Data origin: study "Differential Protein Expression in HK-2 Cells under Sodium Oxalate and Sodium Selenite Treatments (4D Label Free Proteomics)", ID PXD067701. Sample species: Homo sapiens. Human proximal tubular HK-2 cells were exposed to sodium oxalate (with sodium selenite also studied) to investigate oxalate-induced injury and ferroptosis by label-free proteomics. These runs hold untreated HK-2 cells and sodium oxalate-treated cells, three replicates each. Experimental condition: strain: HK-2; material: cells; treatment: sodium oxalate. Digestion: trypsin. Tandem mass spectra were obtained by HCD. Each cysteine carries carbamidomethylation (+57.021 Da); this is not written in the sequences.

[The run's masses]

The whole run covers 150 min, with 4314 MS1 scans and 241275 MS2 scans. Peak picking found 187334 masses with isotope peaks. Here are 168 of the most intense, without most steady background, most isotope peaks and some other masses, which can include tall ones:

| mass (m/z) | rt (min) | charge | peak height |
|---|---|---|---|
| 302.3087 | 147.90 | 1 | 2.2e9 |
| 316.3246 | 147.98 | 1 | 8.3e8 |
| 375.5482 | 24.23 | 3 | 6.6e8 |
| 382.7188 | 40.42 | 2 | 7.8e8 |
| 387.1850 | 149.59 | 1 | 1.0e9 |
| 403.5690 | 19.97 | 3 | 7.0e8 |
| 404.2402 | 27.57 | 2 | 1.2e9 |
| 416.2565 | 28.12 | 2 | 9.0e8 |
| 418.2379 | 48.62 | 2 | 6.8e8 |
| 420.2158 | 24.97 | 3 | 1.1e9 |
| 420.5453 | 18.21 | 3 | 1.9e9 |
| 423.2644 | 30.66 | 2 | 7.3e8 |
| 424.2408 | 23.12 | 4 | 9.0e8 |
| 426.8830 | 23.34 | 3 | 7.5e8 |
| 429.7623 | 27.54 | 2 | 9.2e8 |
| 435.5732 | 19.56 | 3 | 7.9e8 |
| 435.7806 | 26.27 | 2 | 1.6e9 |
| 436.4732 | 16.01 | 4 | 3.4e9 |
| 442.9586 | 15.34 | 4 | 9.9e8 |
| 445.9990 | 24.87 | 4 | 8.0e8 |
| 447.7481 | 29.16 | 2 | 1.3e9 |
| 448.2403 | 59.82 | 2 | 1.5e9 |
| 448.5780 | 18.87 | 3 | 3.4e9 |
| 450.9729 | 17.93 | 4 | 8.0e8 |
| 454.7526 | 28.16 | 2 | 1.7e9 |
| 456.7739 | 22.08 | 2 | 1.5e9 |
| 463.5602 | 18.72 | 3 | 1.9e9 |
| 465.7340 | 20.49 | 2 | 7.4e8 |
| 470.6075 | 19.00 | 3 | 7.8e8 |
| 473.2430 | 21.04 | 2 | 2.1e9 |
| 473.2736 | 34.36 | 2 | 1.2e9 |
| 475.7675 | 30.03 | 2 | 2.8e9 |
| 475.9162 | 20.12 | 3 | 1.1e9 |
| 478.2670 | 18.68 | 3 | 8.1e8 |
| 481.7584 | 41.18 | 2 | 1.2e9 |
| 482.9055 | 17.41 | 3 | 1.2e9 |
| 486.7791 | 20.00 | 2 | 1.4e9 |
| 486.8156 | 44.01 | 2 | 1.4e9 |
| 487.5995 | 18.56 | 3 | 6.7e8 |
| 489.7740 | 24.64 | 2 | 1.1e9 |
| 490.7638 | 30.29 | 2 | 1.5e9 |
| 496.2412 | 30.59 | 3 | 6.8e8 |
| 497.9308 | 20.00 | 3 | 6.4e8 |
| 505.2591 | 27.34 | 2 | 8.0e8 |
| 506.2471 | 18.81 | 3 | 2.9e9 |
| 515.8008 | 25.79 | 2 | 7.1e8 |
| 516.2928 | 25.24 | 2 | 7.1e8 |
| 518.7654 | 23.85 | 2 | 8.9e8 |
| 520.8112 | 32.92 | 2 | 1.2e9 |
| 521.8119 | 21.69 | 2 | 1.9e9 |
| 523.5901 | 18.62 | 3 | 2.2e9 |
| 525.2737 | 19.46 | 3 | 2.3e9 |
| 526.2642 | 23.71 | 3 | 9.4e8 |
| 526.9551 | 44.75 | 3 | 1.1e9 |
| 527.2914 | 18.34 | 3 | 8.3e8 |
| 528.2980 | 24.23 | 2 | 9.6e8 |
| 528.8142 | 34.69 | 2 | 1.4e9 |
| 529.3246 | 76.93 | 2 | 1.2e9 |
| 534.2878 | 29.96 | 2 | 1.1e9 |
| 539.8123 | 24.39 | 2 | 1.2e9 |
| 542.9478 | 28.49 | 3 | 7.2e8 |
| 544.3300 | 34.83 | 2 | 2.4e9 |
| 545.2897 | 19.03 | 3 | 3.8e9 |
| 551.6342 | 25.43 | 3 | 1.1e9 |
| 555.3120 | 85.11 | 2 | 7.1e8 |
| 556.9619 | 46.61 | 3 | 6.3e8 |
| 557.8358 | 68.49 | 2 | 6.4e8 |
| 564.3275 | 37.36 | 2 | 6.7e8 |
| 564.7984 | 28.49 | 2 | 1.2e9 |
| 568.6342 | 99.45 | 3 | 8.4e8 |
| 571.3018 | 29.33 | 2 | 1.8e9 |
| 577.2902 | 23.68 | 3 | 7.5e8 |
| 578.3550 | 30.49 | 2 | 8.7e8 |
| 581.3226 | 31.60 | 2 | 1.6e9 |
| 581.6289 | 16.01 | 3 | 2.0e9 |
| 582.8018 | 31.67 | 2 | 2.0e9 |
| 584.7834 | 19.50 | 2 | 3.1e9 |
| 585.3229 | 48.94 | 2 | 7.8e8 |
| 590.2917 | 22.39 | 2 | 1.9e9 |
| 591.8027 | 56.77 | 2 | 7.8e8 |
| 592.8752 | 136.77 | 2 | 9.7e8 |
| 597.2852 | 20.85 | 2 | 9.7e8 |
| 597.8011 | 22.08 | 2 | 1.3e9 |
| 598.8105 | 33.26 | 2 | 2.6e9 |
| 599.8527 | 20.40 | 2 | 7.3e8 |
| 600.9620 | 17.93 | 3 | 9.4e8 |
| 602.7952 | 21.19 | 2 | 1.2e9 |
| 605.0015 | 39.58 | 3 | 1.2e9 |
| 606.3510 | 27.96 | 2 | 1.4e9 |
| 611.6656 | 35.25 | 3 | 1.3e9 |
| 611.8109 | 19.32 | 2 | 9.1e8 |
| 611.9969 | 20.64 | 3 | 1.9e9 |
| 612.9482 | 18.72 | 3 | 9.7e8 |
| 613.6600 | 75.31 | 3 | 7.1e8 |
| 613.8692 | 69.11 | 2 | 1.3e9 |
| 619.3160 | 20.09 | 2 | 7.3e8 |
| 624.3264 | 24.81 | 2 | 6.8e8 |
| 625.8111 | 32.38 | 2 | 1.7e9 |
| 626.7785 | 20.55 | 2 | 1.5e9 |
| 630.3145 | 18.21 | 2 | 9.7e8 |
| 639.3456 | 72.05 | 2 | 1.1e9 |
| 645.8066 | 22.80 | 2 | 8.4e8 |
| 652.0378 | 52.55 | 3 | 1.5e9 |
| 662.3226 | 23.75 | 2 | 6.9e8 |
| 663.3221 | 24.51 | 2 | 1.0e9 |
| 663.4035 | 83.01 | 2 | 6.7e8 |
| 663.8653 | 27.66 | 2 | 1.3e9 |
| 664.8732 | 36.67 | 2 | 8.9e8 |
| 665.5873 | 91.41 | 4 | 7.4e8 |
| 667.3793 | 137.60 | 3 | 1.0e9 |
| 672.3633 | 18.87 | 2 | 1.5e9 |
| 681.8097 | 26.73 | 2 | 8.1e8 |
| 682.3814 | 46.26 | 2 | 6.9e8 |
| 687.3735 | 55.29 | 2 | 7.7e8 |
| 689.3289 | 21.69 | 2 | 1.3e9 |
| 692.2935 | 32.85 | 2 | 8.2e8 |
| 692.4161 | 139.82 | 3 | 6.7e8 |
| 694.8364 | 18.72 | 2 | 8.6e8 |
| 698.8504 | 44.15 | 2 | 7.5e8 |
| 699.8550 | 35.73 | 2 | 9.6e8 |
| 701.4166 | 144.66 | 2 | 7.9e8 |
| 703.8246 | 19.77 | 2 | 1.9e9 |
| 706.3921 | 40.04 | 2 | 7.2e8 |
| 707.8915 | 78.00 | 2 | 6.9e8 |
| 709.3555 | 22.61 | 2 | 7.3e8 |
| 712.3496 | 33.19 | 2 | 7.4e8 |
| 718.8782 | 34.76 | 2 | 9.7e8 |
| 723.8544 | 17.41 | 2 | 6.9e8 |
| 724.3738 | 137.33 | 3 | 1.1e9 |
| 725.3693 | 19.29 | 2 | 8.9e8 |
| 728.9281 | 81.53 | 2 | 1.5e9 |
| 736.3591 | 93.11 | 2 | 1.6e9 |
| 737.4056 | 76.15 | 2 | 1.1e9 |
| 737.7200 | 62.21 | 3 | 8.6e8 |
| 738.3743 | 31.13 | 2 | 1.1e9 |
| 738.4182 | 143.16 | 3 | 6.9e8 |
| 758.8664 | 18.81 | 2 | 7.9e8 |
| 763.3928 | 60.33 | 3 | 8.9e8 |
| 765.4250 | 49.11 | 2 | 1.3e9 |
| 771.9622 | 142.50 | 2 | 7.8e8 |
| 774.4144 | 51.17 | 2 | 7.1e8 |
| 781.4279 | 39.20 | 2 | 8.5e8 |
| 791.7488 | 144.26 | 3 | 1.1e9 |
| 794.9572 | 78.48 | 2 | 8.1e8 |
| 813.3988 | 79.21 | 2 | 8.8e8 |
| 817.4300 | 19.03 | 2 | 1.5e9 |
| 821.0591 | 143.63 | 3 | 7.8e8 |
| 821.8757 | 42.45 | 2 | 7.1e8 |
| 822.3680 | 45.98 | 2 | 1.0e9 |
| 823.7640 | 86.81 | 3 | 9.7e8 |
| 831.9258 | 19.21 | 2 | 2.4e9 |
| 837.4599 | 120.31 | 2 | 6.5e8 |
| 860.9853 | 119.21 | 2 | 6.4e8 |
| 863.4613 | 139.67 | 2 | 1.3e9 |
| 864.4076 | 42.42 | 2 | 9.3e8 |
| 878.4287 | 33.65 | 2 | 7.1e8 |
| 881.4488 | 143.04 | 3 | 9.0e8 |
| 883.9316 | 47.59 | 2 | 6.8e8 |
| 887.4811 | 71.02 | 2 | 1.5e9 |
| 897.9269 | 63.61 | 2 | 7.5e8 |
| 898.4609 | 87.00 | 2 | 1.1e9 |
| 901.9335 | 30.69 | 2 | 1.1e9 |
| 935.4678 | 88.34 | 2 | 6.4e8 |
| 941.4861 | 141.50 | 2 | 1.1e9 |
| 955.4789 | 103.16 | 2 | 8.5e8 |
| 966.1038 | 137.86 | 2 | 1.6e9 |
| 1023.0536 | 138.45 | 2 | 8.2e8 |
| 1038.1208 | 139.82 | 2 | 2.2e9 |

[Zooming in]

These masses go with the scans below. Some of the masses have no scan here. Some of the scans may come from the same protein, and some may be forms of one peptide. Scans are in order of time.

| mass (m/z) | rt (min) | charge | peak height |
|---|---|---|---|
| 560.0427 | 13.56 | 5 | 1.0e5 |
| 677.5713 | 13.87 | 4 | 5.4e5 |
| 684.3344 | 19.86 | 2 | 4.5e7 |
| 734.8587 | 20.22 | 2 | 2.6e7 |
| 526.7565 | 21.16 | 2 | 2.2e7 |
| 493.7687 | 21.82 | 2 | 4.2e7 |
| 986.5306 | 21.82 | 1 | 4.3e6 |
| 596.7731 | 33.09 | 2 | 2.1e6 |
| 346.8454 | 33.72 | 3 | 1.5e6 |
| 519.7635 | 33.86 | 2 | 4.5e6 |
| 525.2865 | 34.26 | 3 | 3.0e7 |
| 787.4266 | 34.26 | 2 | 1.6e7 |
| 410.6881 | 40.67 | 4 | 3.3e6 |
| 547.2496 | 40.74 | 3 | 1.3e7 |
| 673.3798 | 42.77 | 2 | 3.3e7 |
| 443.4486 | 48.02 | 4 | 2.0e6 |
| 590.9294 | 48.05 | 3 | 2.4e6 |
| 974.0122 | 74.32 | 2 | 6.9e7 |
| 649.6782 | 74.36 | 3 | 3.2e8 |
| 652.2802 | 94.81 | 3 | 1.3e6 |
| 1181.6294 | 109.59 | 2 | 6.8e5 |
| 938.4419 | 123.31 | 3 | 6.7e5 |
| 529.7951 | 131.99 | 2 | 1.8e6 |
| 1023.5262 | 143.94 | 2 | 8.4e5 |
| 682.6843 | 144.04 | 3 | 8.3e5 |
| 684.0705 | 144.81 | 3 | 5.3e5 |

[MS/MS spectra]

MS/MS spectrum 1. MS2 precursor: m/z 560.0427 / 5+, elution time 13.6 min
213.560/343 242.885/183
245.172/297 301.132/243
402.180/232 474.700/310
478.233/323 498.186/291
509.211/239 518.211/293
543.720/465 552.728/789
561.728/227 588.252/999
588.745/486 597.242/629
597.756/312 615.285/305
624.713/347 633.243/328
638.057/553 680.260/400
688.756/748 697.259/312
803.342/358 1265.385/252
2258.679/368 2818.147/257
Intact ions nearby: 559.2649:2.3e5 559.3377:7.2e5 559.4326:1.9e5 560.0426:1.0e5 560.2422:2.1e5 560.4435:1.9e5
Peptide: TEHSHSPGDSSAPIQNTDCCHSSER (fairly high)
Assigned peaks:
474.700 → b9++
478.233 → y4
509.211 → b10-H2O++
518.211 → b10++
552.728 → b11-H2O++
561.728 → b11++
597.242 → b12++
615.285 → y5
624.713 → y10-NH3++
633.243 → y10++
688.756 → y11-NH3++
697.259 → y11++

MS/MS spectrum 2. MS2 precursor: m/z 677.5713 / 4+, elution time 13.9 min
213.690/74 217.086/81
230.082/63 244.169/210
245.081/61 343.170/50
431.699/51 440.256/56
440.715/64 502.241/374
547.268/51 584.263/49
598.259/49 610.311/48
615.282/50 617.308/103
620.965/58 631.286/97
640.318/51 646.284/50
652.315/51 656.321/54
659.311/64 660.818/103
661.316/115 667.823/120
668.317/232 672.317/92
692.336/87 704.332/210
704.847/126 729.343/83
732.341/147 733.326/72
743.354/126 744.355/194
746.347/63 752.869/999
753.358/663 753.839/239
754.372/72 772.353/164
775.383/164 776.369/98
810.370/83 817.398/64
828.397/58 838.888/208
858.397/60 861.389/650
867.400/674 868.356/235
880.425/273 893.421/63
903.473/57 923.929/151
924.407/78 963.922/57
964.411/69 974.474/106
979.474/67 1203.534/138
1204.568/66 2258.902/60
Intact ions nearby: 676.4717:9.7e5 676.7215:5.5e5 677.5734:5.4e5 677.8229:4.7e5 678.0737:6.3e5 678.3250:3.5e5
Peptide: LKGDCSAELGGDPSSNSEKPHCHPK (fairly high)
Assigned peaks:
230.082 → GGD internal
244.169 → y2
502.241 → y13+++
617.308 → y10++
652.315 → y11-NH3++
659.311 → y18+++
660.818 → y11++
661.316 → b6
704.332 → y12++
732.341 → b7
744.355 → y13-NH3++
752.869 → y13++
775.383 → y6
810.370 → y14++
838.888 → y15++
858.397 → y16-H2O++
861.389 → b8
867.400 → y16++
903.473 → y7
923.929 → y17++
974.474 → b9
1203.534 → b12

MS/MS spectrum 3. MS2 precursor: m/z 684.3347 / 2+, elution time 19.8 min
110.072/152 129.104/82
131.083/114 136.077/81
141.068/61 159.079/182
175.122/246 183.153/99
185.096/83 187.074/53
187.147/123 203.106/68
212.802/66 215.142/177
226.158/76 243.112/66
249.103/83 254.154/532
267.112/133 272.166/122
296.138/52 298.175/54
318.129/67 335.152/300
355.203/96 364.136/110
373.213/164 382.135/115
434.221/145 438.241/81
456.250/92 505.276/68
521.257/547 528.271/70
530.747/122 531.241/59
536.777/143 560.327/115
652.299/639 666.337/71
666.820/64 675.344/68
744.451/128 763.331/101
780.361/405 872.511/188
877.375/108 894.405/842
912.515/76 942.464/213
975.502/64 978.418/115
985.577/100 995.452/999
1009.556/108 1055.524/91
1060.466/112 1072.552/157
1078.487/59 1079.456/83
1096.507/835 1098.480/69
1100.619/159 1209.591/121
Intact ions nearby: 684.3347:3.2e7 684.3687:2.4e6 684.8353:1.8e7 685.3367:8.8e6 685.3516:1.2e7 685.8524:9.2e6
Peptide: GTLTTNQMSVCR (high)
Assigned peaks:
131.083 → a2
141.068 → b2-H2O
159.079 → b2
175.122 → y1
185.096 → TT-H2O internal
187.147 → TL-CO internal
203.106 → TT internal
215.142 → TL internal
243.112 → NQ internal
254.154 → b3-H2O
272.166 → b3
318.129 → y2-NH3
335.152 → y2
355.203 → b4-H2O
373.213 → b4
434.221 → y3
456.250 → b5-H2O
521.257 → y4
652.299 → y5
763.331 → y6-NH3
780.361 → y6
877.375 → y7-NH3
894.405 → y7
978.418 → y8-NH3
995.452 → y8
1078.487 → y9-H2O
1096.507 → y9
1209.591 → y10

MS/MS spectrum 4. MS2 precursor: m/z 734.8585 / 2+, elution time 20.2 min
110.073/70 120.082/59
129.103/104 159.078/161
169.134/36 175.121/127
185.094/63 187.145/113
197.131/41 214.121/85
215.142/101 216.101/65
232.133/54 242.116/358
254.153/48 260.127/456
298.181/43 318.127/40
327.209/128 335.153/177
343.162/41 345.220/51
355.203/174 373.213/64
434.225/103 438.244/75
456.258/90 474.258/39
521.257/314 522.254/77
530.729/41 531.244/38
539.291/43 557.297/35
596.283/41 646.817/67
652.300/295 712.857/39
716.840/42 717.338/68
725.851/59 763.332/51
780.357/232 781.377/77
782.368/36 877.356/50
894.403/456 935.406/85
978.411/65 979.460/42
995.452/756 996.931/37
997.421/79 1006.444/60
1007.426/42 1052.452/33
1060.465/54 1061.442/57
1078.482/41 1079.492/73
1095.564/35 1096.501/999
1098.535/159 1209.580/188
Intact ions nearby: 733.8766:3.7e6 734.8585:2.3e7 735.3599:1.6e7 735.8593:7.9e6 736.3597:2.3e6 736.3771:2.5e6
Relative to scan 3, this peptide measures about 101.05 Da heavier. Recurring here: that scan's y3, y4, y5, y6, y7, y8, y9 and y10. Shifted by that mass: that scan's b2 to 260.127 (b3 here), b3 to 373.213 (b4 here), b4 to 474.258 (b5 here).
Peptide: TGTLTTNQMSVCR (high)
Assigned peaks:
159.078 → b2
175.121 → y1
187.145 → TL-CO internal
197.131 → TL-H2O internal
215.142 → TL internal
216.101 → TN internal
232.133 → a3
242.116 → b3-H2O
260.127 → b3
318.127 → y2-NH3
335.153 → y2
345.220 → a4
355.203 → b4-H2O
373.213 → b4
434.225 → y3
474.258 → b5
521.257 → y4
557.297 → b6-H2O
646.817 → y11-H2O++
652.300 → y5
725.851 → precursor-H2O++
763.332 → y6-NH3
780.357 → y6
894.403 → y7
995.452 → y8
1078.482 → y9-H2O
1096.501 → y9
1209.580 → y10

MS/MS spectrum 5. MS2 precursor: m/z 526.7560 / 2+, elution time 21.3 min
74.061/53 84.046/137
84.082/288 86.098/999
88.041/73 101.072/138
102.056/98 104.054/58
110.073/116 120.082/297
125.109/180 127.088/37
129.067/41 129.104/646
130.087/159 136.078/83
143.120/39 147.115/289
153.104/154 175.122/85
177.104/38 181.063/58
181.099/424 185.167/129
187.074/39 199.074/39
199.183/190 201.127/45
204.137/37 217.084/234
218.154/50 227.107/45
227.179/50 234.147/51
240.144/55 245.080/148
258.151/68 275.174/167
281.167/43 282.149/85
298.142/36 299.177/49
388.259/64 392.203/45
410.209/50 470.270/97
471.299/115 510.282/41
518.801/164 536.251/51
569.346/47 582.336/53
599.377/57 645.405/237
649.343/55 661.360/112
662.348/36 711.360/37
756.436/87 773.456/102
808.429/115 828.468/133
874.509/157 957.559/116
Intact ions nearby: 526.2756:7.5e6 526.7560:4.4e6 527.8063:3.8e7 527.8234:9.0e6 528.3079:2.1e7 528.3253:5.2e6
Peptide: DEFGEQLSK (low)
Assigned peaks:
84.046 → imm E-H2O
84.082 → imm K-NH3
86.098 → imm L/I
88.041 → a1
101.072 → imm Q
102.056 → imm E
120.082 → imm F
129.104 → y1-H2O
130.087 → y1-NH3
147.115 → y1
217.084 → a2
234.147 → y2
245.080 → b2
661.360 → y6
808.429 → y7

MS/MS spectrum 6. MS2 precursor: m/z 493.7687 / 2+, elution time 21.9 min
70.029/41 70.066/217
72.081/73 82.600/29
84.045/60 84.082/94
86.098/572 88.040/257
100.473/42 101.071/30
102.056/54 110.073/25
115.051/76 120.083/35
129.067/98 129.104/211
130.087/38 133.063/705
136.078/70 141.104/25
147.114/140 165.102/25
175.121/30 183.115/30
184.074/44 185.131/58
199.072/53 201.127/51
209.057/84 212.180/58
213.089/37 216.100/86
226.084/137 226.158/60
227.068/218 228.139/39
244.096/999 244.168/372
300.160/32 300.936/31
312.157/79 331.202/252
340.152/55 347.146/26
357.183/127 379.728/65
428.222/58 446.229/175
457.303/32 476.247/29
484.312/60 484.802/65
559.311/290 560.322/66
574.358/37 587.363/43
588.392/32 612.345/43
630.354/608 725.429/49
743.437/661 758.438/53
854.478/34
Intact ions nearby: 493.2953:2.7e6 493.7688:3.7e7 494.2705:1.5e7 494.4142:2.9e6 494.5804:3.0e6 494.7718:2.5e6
Peptide: DQLALDSPK (high)
Assigned peaks:
70.066 → imm P
84.045 → imm Q-NH3
84.082 → imm K-NH3
86.098 → imm L/I
88.040 → a1
101.071 → imm Q
129.104 → y1-H2O
130.087 → y1-NH3
147.114 → y1
185.131 → LA internal
216.100 → a2
226.084 → b2-H2O
226.158 → y2-H2O
227.068 → b2-NH3
244.096 → b2
244.168 → y2
300.160 → ALD internal
331.202 → y3
340.152 → b3-NH3
357.183 → b3
428.222 → b4
446.229 → y4
559.311 → y5
612.345 → y6-H2O
630.354 → y6
725.429 → y7-H2O
743.437 → y7
854.478 → y8-NH3

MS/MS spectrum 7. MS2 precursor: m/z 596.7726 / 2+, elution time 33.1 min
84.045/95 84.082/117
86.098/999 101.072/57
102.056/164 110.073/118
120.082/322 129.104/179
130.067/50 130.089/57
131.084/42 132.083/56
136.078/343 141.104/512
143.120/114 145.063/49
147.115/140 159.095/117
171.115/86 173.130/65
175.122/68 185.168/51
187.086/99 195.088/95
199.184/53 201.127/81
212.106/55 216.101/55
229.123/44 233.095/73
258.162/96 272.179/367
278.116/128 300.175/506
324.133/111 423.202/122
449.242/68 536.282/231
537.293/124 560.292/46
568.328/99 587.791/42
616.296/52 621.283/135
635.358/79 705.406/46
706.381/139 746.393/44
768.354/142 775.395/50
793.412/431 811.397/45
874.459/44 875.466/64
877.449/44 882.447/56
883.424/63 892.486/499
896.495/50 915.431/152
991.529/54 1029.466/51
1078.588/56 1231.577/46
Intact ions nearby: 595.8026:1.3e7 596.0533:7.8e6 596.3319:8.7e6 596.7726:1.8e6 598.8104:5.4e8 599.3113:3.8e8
Peptide: YNFFCQGTR (high)
Assigned peaks:
84.045 → imm Q-NH3
101.072 → imm Q
120.082 → imm F
136.078 → imm Y
175.122 → y1
258.162 → y2-H2O
278.116 → b2
621.283 → y5
768.354 → y6
915.431 → y7
1029.466 → y8

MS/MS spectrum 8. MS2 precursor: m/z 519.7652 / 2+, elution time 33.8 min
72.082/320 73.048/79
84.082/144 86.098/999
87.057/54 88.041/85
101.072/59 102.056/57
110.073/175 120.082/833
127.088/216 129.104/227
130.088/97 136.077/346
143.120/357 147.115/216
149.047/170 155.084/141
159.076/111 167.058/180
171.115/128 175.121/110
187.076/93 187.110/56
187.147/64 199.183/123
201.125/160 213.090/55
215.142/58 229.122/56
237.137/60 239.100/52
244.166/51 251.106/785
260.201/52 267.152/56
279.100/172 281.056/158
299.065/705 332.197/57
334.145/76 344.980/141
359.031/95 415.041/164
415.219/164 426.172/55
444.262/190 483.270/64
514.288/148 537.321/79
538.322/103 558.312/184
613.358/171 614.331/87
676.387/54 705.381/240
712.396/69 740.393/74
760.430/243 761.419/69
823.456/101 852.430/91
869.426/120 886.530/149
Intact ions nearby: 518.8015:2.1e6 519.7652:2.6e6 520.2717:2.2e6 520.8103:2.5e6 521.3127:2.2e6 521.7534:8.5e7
Peptide: DYFVVHMK (medium)
Assigned peaks:
72.082 → imm V
84.082 → imm K-NH3
88.041 → a1
110.073 → imm H
120.082 → imm F
129.104 → y1-H2O
130.088 → y1-NH3
136.077 → imm Y
147.115 → y1
251.106 → a2
279.100 → b2
415.219 → y3
426.172 → b3
514.288 → y4
613.358 → y5
760.430 → y6

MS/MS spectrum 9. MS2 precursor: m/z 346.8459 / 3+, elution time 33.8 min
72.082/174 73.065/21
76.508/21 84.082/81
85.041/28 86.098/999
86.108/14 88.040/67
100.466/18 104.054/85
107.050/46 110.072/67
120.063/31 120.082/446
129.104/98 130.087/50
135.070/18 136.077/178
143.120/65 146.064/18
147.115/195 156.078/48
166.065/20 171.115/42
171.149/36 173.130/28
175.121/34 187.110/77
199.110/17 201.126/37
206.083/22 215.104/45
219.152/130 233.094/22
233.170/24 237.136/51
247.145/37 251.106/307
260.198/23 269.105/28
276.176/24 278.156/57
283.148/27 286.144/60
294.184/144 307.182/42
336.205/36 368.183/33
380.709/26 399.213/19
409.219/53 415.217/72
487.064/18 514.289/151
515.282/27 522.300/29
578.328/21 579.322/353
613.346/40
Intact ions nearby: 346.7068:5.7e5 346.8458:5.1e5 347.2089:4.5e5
Peptide: DYFVVHMK (high)
Assigned peaks:
72.082 → imm V
84.082 → imm K-NH3
88.040 → a1
104.054 → imm M
110.072 → imm H
120.082 → imm F
129.104 → y1-H2O
130.087 → y1-NH3
136.077 → imm Y
147.115 → y1
251.106 → a2
278.156 → y2
307.182 → y5++
336.205 → VVH internal
380.709 → y6++
415.217 → y3
514.289 → y4
613.346 → y5

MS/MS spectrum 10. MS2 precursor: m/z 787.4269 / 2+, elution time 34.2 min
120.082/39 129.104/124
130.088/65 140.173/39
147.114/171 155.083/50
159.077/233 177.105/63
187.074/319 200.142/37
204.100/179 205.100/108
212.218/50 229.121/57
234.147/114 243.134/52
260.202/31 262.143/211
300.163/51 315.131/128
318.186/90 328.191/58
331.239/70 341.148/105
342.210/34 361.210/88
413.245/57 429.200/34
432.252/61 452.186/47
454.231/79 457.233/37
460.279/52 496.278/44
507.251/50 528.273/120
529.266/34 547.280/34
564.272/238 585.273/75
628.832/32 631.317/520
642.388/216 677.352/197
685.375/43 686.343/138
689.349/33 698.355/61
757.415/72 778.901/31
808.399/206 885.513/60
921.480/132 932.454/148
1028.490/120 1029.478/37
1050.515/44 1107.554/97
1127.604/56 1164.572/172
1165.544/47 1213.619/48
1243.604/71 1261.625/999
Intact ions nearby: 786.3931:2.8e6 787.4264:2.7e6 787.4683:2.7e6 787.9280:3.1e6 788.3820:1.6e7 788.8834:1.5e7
Peptide: GFLENQKDPLAVDK (high)
Assigned peaks:
120.082 → imm F
129.104 → y1-H2O
130.088 → y1-NH3
147.114 → y1
177.105 → a2
205.100 → b2
262.143 → y2
318.186 → b3
361.210 → y3
432.252 → y4
496.278 → PLAVD internal
628.832 → y11++
642.388 → y6
685.375 → y12++
757.415 → y7
778.901 → precursor-NH3++
885.513 → y8
932.454 → b8
1127.604 → y10
1213.619 → b11

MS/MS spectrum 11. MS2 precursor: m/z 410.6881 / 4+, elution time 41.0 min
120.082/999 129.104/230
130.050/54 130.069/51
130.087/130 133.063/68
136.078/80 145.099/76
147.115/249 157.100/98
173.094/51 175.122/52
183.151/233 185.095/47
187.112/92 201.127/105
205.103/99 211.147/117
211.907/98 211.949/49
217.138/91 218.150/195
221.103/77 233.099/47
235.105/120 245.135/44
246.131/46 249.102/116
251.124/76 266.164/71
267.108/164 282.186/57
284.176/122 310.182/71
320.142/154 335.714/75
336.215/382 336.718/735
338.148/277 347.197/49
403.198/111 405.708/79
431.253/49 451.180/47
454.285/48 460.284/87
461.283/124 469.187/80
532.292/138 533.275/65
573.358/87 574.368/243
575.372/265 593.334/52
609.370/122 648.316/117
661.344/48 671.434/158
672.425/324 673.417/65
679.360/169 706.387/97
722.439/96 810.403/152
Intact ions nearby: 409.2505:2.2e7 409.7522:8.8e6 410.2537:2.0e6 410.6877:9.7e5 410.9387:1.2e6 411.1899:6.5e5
Peptide: EHAMETMMFTFHK (high)
Assigned peaks:
120.082 → imm F
129.104 → y1-H2O
130.087 → y1-NH3
147.115 → y1
249.102 → b2-H2O
266.164 → y2-H2O
267.108 → b2
284.176 → y2
320.142 → b3-H2O
338.148 → b3
405.708 → y6++
451.180 → b4-H2O
469.187 → b4
532.292 → y4
661.344 → y5-H2O
679.360 → y5
810.403 → y6

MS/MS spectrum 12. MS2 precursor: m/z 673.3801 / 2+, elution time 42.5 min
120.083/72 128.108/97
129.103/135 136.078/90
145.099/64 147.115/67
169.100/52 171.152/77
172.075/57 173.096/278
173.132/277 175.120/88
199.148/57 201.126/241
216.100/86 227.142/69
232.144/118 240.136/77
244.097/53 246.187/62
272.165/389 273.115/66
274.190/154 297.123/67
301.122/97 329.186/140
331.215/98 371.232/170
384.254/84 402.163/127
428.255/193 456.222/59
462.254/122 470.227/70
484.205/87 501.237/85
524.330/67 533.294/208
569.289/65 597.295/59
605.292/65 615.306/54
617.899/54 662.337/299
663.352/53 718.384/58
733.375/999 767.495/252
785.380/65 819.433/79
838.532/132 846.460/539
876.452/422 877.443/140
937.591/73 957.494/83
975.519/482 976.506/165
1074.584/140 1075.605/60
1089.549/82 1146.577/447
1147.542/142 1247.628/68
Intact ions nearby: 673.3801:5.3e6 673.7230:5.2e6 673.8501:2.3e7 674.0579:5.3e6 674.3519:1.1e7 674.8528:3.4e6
Peptide: TAVVVGTITDDVR (high)
Assigned peaks:
145.099 → a2
173.096 → b2
175.120 → y1
272.165 → b3
274.190 → y2
371.232 → b4
605.292 → y5
718.384 → y6
819.433 → y7
876.452 → y8
957.494 → y9-H2O
975.519 → y9
1074.584 → y10

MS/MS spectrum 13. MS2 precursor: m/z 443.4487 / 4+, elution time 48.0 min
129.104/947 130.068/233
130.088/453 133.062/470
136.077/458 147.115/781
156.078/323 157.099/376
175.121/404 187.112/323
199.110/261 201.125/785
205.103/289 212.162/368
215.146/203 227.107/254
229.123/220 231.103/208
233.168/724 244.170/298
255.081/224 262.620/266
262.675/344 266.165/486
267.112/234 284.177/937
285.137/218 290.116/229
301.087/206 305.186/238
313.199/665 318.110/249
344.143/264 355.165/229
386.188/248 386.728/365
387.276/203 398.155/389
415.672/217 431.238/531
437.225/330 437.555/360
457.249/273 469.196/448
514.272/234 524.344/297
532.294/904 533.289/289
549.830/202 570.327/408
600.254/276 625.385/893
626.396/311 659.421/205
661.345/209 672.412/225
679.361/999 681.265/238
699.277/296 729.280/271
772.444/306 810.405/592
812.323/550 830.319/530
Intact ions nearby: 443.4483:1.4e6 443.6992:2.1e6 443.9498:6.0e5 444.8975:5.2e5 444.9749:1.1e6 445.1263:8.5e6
Compared with scan 11, the neutral mass is about 131.04 Da heavier. Shared peaks include scan 11's y1, y2, y4, y5 and y6. Moved by the same mass: scan 11's b2 to 398.155 (b3 here), b3 to 469.196 (b4 here).
Peptide: MEHAMETMMFTFHK (high)
Assigned peaks:
129.104 → y1-H2O
130.088 → y1-NH3
147.115 → y1
266.165 → y2-H2O
284.177 → y2
386.188 → TFH internal
398.155 → b3
415.672 → b7++
431.238 → y3
469.196 → b4
514.272 → y4-H2O
532.294 → y4
661.345 → y5-H2O
679.361 → y5
729.280 → b6
810.405 → y6
812.323 → b7-H2O
830.319 → b7

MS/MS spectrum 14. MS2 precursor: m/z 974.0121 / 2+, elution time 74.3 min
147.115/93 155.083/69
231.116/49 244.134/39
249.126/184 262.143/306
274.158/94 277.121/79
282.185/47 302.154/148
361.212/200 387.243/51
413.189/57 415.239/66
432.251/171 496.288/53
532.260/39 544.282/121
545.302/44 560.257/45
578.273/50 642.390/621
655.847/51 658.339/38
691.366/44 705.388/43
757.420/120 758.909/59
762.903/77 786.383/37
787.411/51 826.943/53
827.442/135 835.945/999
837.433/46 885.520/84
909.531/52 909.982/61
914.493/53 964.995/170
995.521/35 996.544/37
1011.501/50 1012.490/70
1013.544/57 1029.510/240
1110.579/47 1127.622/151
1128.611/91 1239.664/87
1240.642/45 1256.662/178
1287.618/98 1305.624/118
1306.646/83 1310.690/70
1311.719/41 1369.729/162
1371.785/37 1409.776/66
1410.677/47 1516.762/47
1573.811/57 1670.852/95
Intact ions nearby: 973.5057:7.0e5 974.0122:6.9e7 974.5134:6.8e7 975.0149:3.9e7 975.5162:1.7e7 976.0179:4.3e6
Compared with scan 10, the neutral mass is about 373.17 Da heavier. The peaks in common include that scan's y1, y2, y3, y4, y6, y7, y8 and y10. Moved by the same mass: that scan's b2 to 578.273 (b5 here), b3 to 691.366 (b6 here), b8 to 1305.624 (b11 here).
Peptide: EFPGFLENQKDPLAVDK (high)
Assigned peaks:
147.115 → y1
155.083 → PG internal
244.134 → y2-H2O
249.126 → a2
262.143 → y2
277.121 → b2
282.185 → PLA internal
302.154 → FPG internal
361.212 → y3
413.189 → b4-H2O
415.239 → PGFL internal
432.251 → y4
544.282 → PGFLE internal
560.257 → b5-H2O
578.273 → b5
642.390 → y6
691.366 → b6
757.420 → y7
758.909 → y13++
787.411 → y14++
826.943 → y15-H2O++
827.442 → y15-NH3++
835.945 → y15++
885.520 → y8
964.995 → precursor-H2O++
996.544 → y9-NH3
1110.579 → y10-NH3
1127.622 → y10
1256.662 → y11
1287.618 → b11-H2O
1305.624 → b11
1369.729 → y12
1573.811 → y14

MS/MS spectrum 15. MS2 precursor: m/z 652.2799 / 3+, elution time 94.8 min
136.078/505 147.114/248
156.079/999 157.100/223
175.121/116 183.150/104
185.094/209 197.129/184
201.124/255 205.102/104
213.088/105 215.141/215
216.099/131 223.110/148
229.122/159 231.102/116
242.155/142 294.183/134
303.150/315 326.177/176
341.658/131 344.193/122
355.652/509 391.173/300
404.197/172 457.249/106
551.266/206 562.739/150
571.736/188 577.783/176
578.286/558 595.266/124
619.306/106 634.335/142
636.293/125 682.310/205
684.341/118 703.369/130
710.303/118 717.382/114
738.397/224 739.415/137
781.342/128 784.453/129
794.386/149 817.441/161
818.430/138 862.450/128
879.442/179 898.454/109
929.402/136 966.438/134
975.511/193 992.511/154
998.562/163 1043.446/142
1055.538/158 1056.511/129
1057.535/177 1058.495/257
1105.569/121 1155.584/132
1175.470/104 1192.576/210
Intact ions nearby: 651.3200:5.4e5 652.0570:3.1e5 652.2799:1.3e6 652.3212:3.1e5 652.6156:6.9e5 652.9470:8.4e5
Peptide: PSQMEHAMETMMFTFH (high)
Assigned peaks:
156.079 → y1
157.100 → a2
185.094 → b2
303.150 → y2
341.658 → y5++
355.652 → b6++
391.173 → b7++
404.197 → y3
551.266 → y4
562.739 → b10-H2O++
571.736 → b10++
682.310 → y5
710.303 → b6
781.342 → b7
929.402 → y15++
1043.446 → y8

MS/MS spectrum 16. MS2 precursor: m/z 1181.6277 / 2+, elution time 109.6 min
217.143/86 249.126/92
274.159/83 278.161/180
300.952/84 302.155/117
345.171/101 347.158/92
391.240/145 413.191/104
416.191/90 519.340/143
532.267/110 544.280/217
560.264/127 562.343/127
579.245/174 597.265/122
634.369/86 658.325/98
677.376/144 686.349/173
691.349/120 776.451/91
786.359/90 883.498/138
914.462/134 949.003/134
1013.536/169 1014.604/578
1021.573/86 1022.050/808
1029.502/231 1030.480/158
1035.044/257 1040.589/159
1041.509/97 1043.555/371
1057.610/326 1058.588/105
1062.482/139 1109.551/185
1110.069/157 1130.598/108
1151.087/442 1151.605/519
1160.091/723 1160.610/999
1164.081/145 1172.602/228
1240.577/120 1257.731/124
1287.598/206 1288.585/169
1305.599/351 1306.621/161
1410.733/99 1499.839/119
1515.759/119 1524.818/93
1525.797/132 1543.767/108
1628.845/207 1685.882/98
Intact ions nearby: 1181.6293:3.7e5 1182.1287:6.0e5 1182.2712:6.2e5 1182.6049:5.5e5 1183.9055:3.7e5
Peptide: EFPGFLENQKDPLAVDK(carb)IMK (low)
Assigned peaks:
249.126 → a2
391.240 → y3
413.191 → b4-H2O
544.280 → PGFLE internal
560.264 → b5-H2O
562.343 → y4
658.325 → PGFLEN internal
677.376 → y5
691.349 → b6
776.451 → y6
1035.044 → y18-NH3++
1040.589 → y9-NH3
1043.555 → y18++
1057.610 → y9
1062.482 → b9
1172.602 → precursor-H2O++
1287.598 → b11-H2O
1288.585 → b11-NH3
1305.599 → b11
1515.759 → b13
1524.818 → y13-H2O
1525.797 → y13-NH3
1685.882 → b15

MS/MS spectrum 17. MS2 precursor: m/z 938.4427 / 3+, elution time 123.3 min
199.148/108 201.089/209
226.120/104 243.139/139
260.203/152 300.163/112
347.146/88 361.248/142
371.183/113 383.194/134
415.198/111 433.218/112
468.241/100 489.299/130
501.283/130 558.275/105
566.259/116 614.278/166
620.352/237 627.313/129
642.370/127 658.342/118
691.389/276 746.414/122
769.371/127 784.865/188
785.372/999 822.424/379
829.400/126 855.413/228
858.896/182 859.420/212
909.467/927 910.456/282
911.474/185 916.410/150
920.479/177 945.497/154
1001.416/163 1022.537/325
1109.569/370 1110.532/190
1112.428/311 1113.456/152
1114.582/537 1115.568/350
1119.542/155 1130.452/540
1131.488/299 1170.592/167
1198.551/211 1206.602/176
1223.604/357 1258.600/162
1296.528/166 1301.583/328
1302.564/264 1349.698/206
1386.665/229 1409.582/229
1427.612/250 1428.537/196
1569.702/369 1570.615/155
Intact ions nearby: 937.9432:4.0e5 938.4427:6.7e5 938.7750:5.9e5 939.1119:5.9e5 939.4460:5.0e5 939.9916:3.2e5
Peptide: EAVDMTCHGEPSLYNSLSMAMQTLK (fairly high)
Assigned peaks:
201.089 → b2
260.203 → y2
300.163 → b3
361.248 → y3
489.299 → y4
620.352 → y5
691.389 → y6
785.372 → y14-NH3++
822.424 → y7
909.467 → y8
1022.537 → y9
1109.569 → y10
1112.428 → b10-H2O
1130.452 → b10
1206.602 → y11-NH3
1223.604 → y11
1296.528 → b12-H2O
1386.665 → y12
1409.582 → b13-H2O
1427.612 → b13

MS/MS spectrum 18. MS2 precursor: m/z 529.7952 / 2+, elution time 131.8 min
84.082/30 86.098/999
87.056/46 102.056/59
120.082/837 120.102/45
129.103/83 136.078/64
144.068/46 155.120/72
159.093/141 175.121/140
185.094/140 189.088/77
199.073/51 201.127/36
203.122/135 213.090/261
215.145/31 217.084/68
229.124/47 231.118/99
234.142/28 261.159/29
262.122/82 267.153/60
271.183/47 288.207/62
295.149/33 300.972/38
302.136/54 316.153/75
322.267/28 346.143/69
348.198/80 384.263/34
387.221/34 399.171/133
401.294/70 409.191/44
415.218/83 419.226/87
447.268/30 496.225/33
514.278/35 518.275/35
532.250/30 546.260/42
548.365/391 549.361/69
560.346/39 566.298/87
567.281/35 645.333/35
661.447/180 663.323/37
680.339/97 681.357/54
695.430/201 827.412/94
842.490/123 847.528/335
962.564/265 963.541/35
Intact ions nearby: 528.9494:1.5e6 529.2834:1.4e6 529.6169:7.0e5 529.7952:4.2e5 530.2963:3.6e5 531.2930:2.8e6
Peptide: DTFFFILR (high)
Assigned peaks:
86.098 → imm L/I
120.082 → imm F
175.121 → y1
189.088 → a2
199.073 → b2-H2O
217.084 → b2
267.153 → FF-CO internal
271.183 → y2-NH3
288.207 → y2
295.149 → FF internal
346.143 → b3-H2O
384.263 → y3-NH3
401.294 → y3
548.365 → y4
695.430 → y5
842.490 → y6

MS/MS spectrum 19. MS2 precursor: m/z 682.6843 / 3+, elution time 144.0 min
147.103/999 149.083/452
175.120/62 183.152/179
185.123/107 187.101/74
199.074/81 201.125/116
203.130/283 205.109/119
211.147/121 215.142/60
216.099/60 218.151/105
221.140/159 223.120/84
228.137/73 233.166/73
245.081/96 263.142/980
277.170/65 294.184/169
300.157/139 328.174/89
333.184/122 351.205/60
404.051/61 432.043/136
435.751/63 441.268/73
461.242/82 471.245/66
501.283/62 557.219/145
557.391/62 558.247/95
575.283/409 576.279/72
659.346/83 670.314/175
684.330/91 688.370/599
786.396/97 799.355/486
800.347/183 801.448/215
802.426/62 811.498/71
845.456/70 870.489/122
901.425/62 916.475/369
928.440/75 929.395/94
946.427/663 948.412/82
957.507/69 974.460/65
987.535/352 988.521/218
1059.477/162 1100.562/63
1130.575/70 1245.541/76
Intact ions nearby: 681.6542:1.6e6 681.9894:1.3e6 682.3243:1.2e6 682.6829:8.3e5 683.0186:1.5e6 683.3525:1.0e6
Peptide: DPSQELEFIADILNQDAK (high)
Assigned peaks:
201.125 → y2-NH3
218.151 → y2
300.157 → IAD internal
333.184 → y3
461.242 → y4
557.219 → b5
558.247 → y5-NH3
575.283 → y5
670.314 → b6
684.330 → PSQELE internal
688.370 → y6
799.355 → b7
801.448 → y7
916.475 → y8
929.395 → b8-NH3
946.427 → b8
987.535 → y9
1245.541 → b11

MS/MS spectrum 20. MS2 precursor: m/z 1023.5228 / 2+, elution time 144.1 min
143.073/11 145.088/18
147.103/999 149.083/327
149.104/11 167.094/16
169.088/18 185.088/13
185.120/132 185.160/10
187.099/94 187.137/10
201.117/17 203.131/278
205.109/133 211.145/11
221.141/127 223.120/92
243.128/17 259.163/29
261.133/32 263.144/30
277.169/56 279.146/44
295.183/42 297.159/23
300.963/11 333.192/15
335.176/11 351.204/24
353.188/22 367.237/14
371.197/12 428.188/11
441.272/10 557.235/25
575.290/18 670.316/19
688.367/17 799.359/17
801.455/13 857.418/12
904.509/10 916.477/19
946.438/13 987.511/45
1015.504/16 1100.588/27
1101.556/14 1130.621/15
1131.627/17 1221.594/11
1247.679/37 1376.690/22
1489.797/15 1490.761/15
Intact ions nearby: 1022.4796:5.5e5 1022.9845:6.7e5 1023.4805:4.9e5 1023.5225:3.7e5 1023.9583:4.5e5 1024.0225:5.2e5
Same neutral mass as scan 19, at another charge and at about the same time. The peaks in common include scan 19's b6, b7, b8, y5, y6, y7 and y8.
Peptide: DPSQELEFIADILNQDAK (fairly high)
Assigned peaks:
428.188 → b4
575.290 → y5
670.316 → b6
688.367 → y6
799.359 → b7
801.455 → y7
916.477 → y8
946.438 → b8
987.511 → y9
1100.588 → y10
1247.679 → y11
1376.690 → y12
1489.797 → y13

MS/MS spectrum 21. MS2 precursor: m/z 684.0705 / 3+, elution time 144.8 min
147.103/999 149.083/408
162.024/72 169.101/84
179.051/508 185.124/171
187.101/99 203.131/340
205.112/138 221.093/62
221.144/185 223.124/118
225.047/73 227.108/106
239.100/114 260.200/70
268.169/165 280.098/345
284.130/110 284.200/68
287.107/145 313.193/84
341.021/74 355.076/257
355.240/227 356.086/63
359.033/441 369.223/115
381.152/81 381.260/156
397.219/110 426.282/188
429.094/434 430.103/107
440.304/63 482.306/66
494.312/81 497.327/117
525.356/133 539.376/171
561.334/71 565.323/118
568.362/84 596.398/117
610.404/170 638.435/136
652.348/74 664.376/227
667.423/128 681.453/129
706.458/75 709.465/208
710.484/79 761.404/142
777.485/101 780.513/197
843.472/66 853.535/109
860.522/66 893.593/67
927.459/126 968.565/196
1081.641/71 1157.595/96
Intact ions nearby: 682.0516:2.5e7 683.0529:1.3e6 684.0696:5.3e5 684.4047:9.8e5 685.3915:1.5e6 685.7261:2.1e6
Peptide: IAVALAVAAIPEGLPAVITTC (fairly high)
Assigned peaks:
179.051 → y1
280.098 → y2
284.200 → b3
355.240 → b4
381.152 → y3
638.435 → b7
709.465 → b8
761.404 → y7
780.513 → b9
893.593 → b10
1157.595 → y11

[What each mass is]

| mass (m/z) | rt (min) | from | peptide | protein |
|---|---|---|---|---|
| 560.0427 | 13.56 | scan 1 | TEHSHSPGDSSAPIQNTDCCHSSER | RLF |
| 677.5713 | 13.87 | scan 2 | LKGDCSAELGGDPSSNSEKPHCHPK | RLF |
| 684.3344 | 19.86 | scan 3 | GTLTTNQMSVCR | ATP2A2 (or a close relative) |
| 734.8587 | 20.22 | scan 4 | TGTLTTNQMSVCR | ATP2A2 (or a close relative) |
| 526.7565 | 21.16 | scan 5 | DEFGEQLSK (uncertain) | ATP2A2 (or a close relative), if the peptide is right |
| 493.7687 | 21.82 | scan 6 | DQLALDSPK | RPL18 |
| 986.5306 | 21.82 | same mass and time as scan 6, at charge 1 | DQLALDSPK | RPL18 |
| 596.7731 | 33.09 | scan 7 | YNFFCQGTR | ELOVL5 |
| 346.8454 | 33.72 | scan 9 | DYFVVHMK | S100A10 |
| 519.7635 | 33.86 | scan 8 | DYFVVHMK (uncertain) | S100A10, if the peptide is right |
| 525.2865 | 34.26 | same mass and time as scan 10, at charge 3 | GFLENQKDPLAVDK | S100A10 |
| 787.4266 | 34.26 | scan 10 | GFLENQKDPLAVDK | S100A10 |
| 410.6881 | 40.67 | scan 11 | EHAMETMMFTFHK | S100A10 |
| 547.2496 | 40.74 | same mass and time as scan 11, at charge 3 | EHAMETMMFTFHK | S100A10 |
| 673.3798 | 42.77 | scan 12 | TAVVVGTITDDVR | RPL18 |
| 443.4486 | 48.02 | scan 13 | MEHAMETMMFTFHK | S100A10 |
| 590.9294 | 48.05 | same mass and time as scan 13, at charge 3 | MEHAMETMMFTFHK | S100A10 |
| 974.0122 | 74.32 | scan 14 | EFPGFLENQKDPLAVDK | S100A10 |
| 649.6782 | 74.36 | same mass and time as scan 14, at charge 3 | EFPGFLENQKDPLAVDK | S100A10 |
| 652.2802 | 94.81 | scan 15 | PSQMEHAMETMMFTFH | S100A10 |
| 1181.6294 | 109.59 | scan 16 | EFPGFLENQKDPLAVDK(carb)IMK (only a guess) | S100A10, if the peptide is right |
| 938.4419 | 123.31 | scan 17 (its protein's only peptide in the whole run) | EAVDMTCHGEPSLYNSLSMAMQTLK | GTF2H2C (rests on one peptide) |
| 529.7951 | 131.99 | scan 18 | DTFFFILR | ELOVL5 |
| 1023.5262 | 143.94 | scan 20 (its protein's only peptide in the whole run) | DPSQELEFIADILNQDAK | FNTA (rests on one peptide) |
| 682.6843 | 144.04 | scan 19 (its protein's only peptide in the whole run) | DPSQELEFIADILNQDAK | FNTA (rests on one peptide) |
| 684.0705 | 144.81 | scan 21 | IAVALAVAAIPEGLPAVITTC | ATP2A2 (or a close relative) |

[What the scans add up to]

- Scans 1 and 2: 2 peptides of Zinc finger protein Rlf (RLF, Q13129). These scans cover residues 1223-1247 and 1623-1647 of its 1914 residues.
- Scans 3, 4 and 21: 3 peptides of Sarcoplasmic/endoplasmic reticulum calcium ATPase 2 (ATP2A2, P16615). These scans cover residues 298-318 and 353-365 of its 1042 residues. Each could also come from a close relative. Scan 5 may belong here too.
- Scans 6 and 12: 2 peptides of Large ribosomal subunit protein eL18 (RPL18, Q07020). These scans cover residues 79-91 and 124-132 of its 188 residues.
- Scans 7 and 18: 2 peptides of Very long chain fatty acid elongase 5 (ELOVL5, Q9NYP7). These scans cover residues 92-100 and 126-133 of its 299 residues.
- Scans 9, 10, 11, 13, 14 and 15: 6 peptides of Protein S100-A10 (S100A10, P60903). These scans cover residues 2-18, 38-54 and 85-92 of its 97 residues. Scans 8 and 16 may belong here too.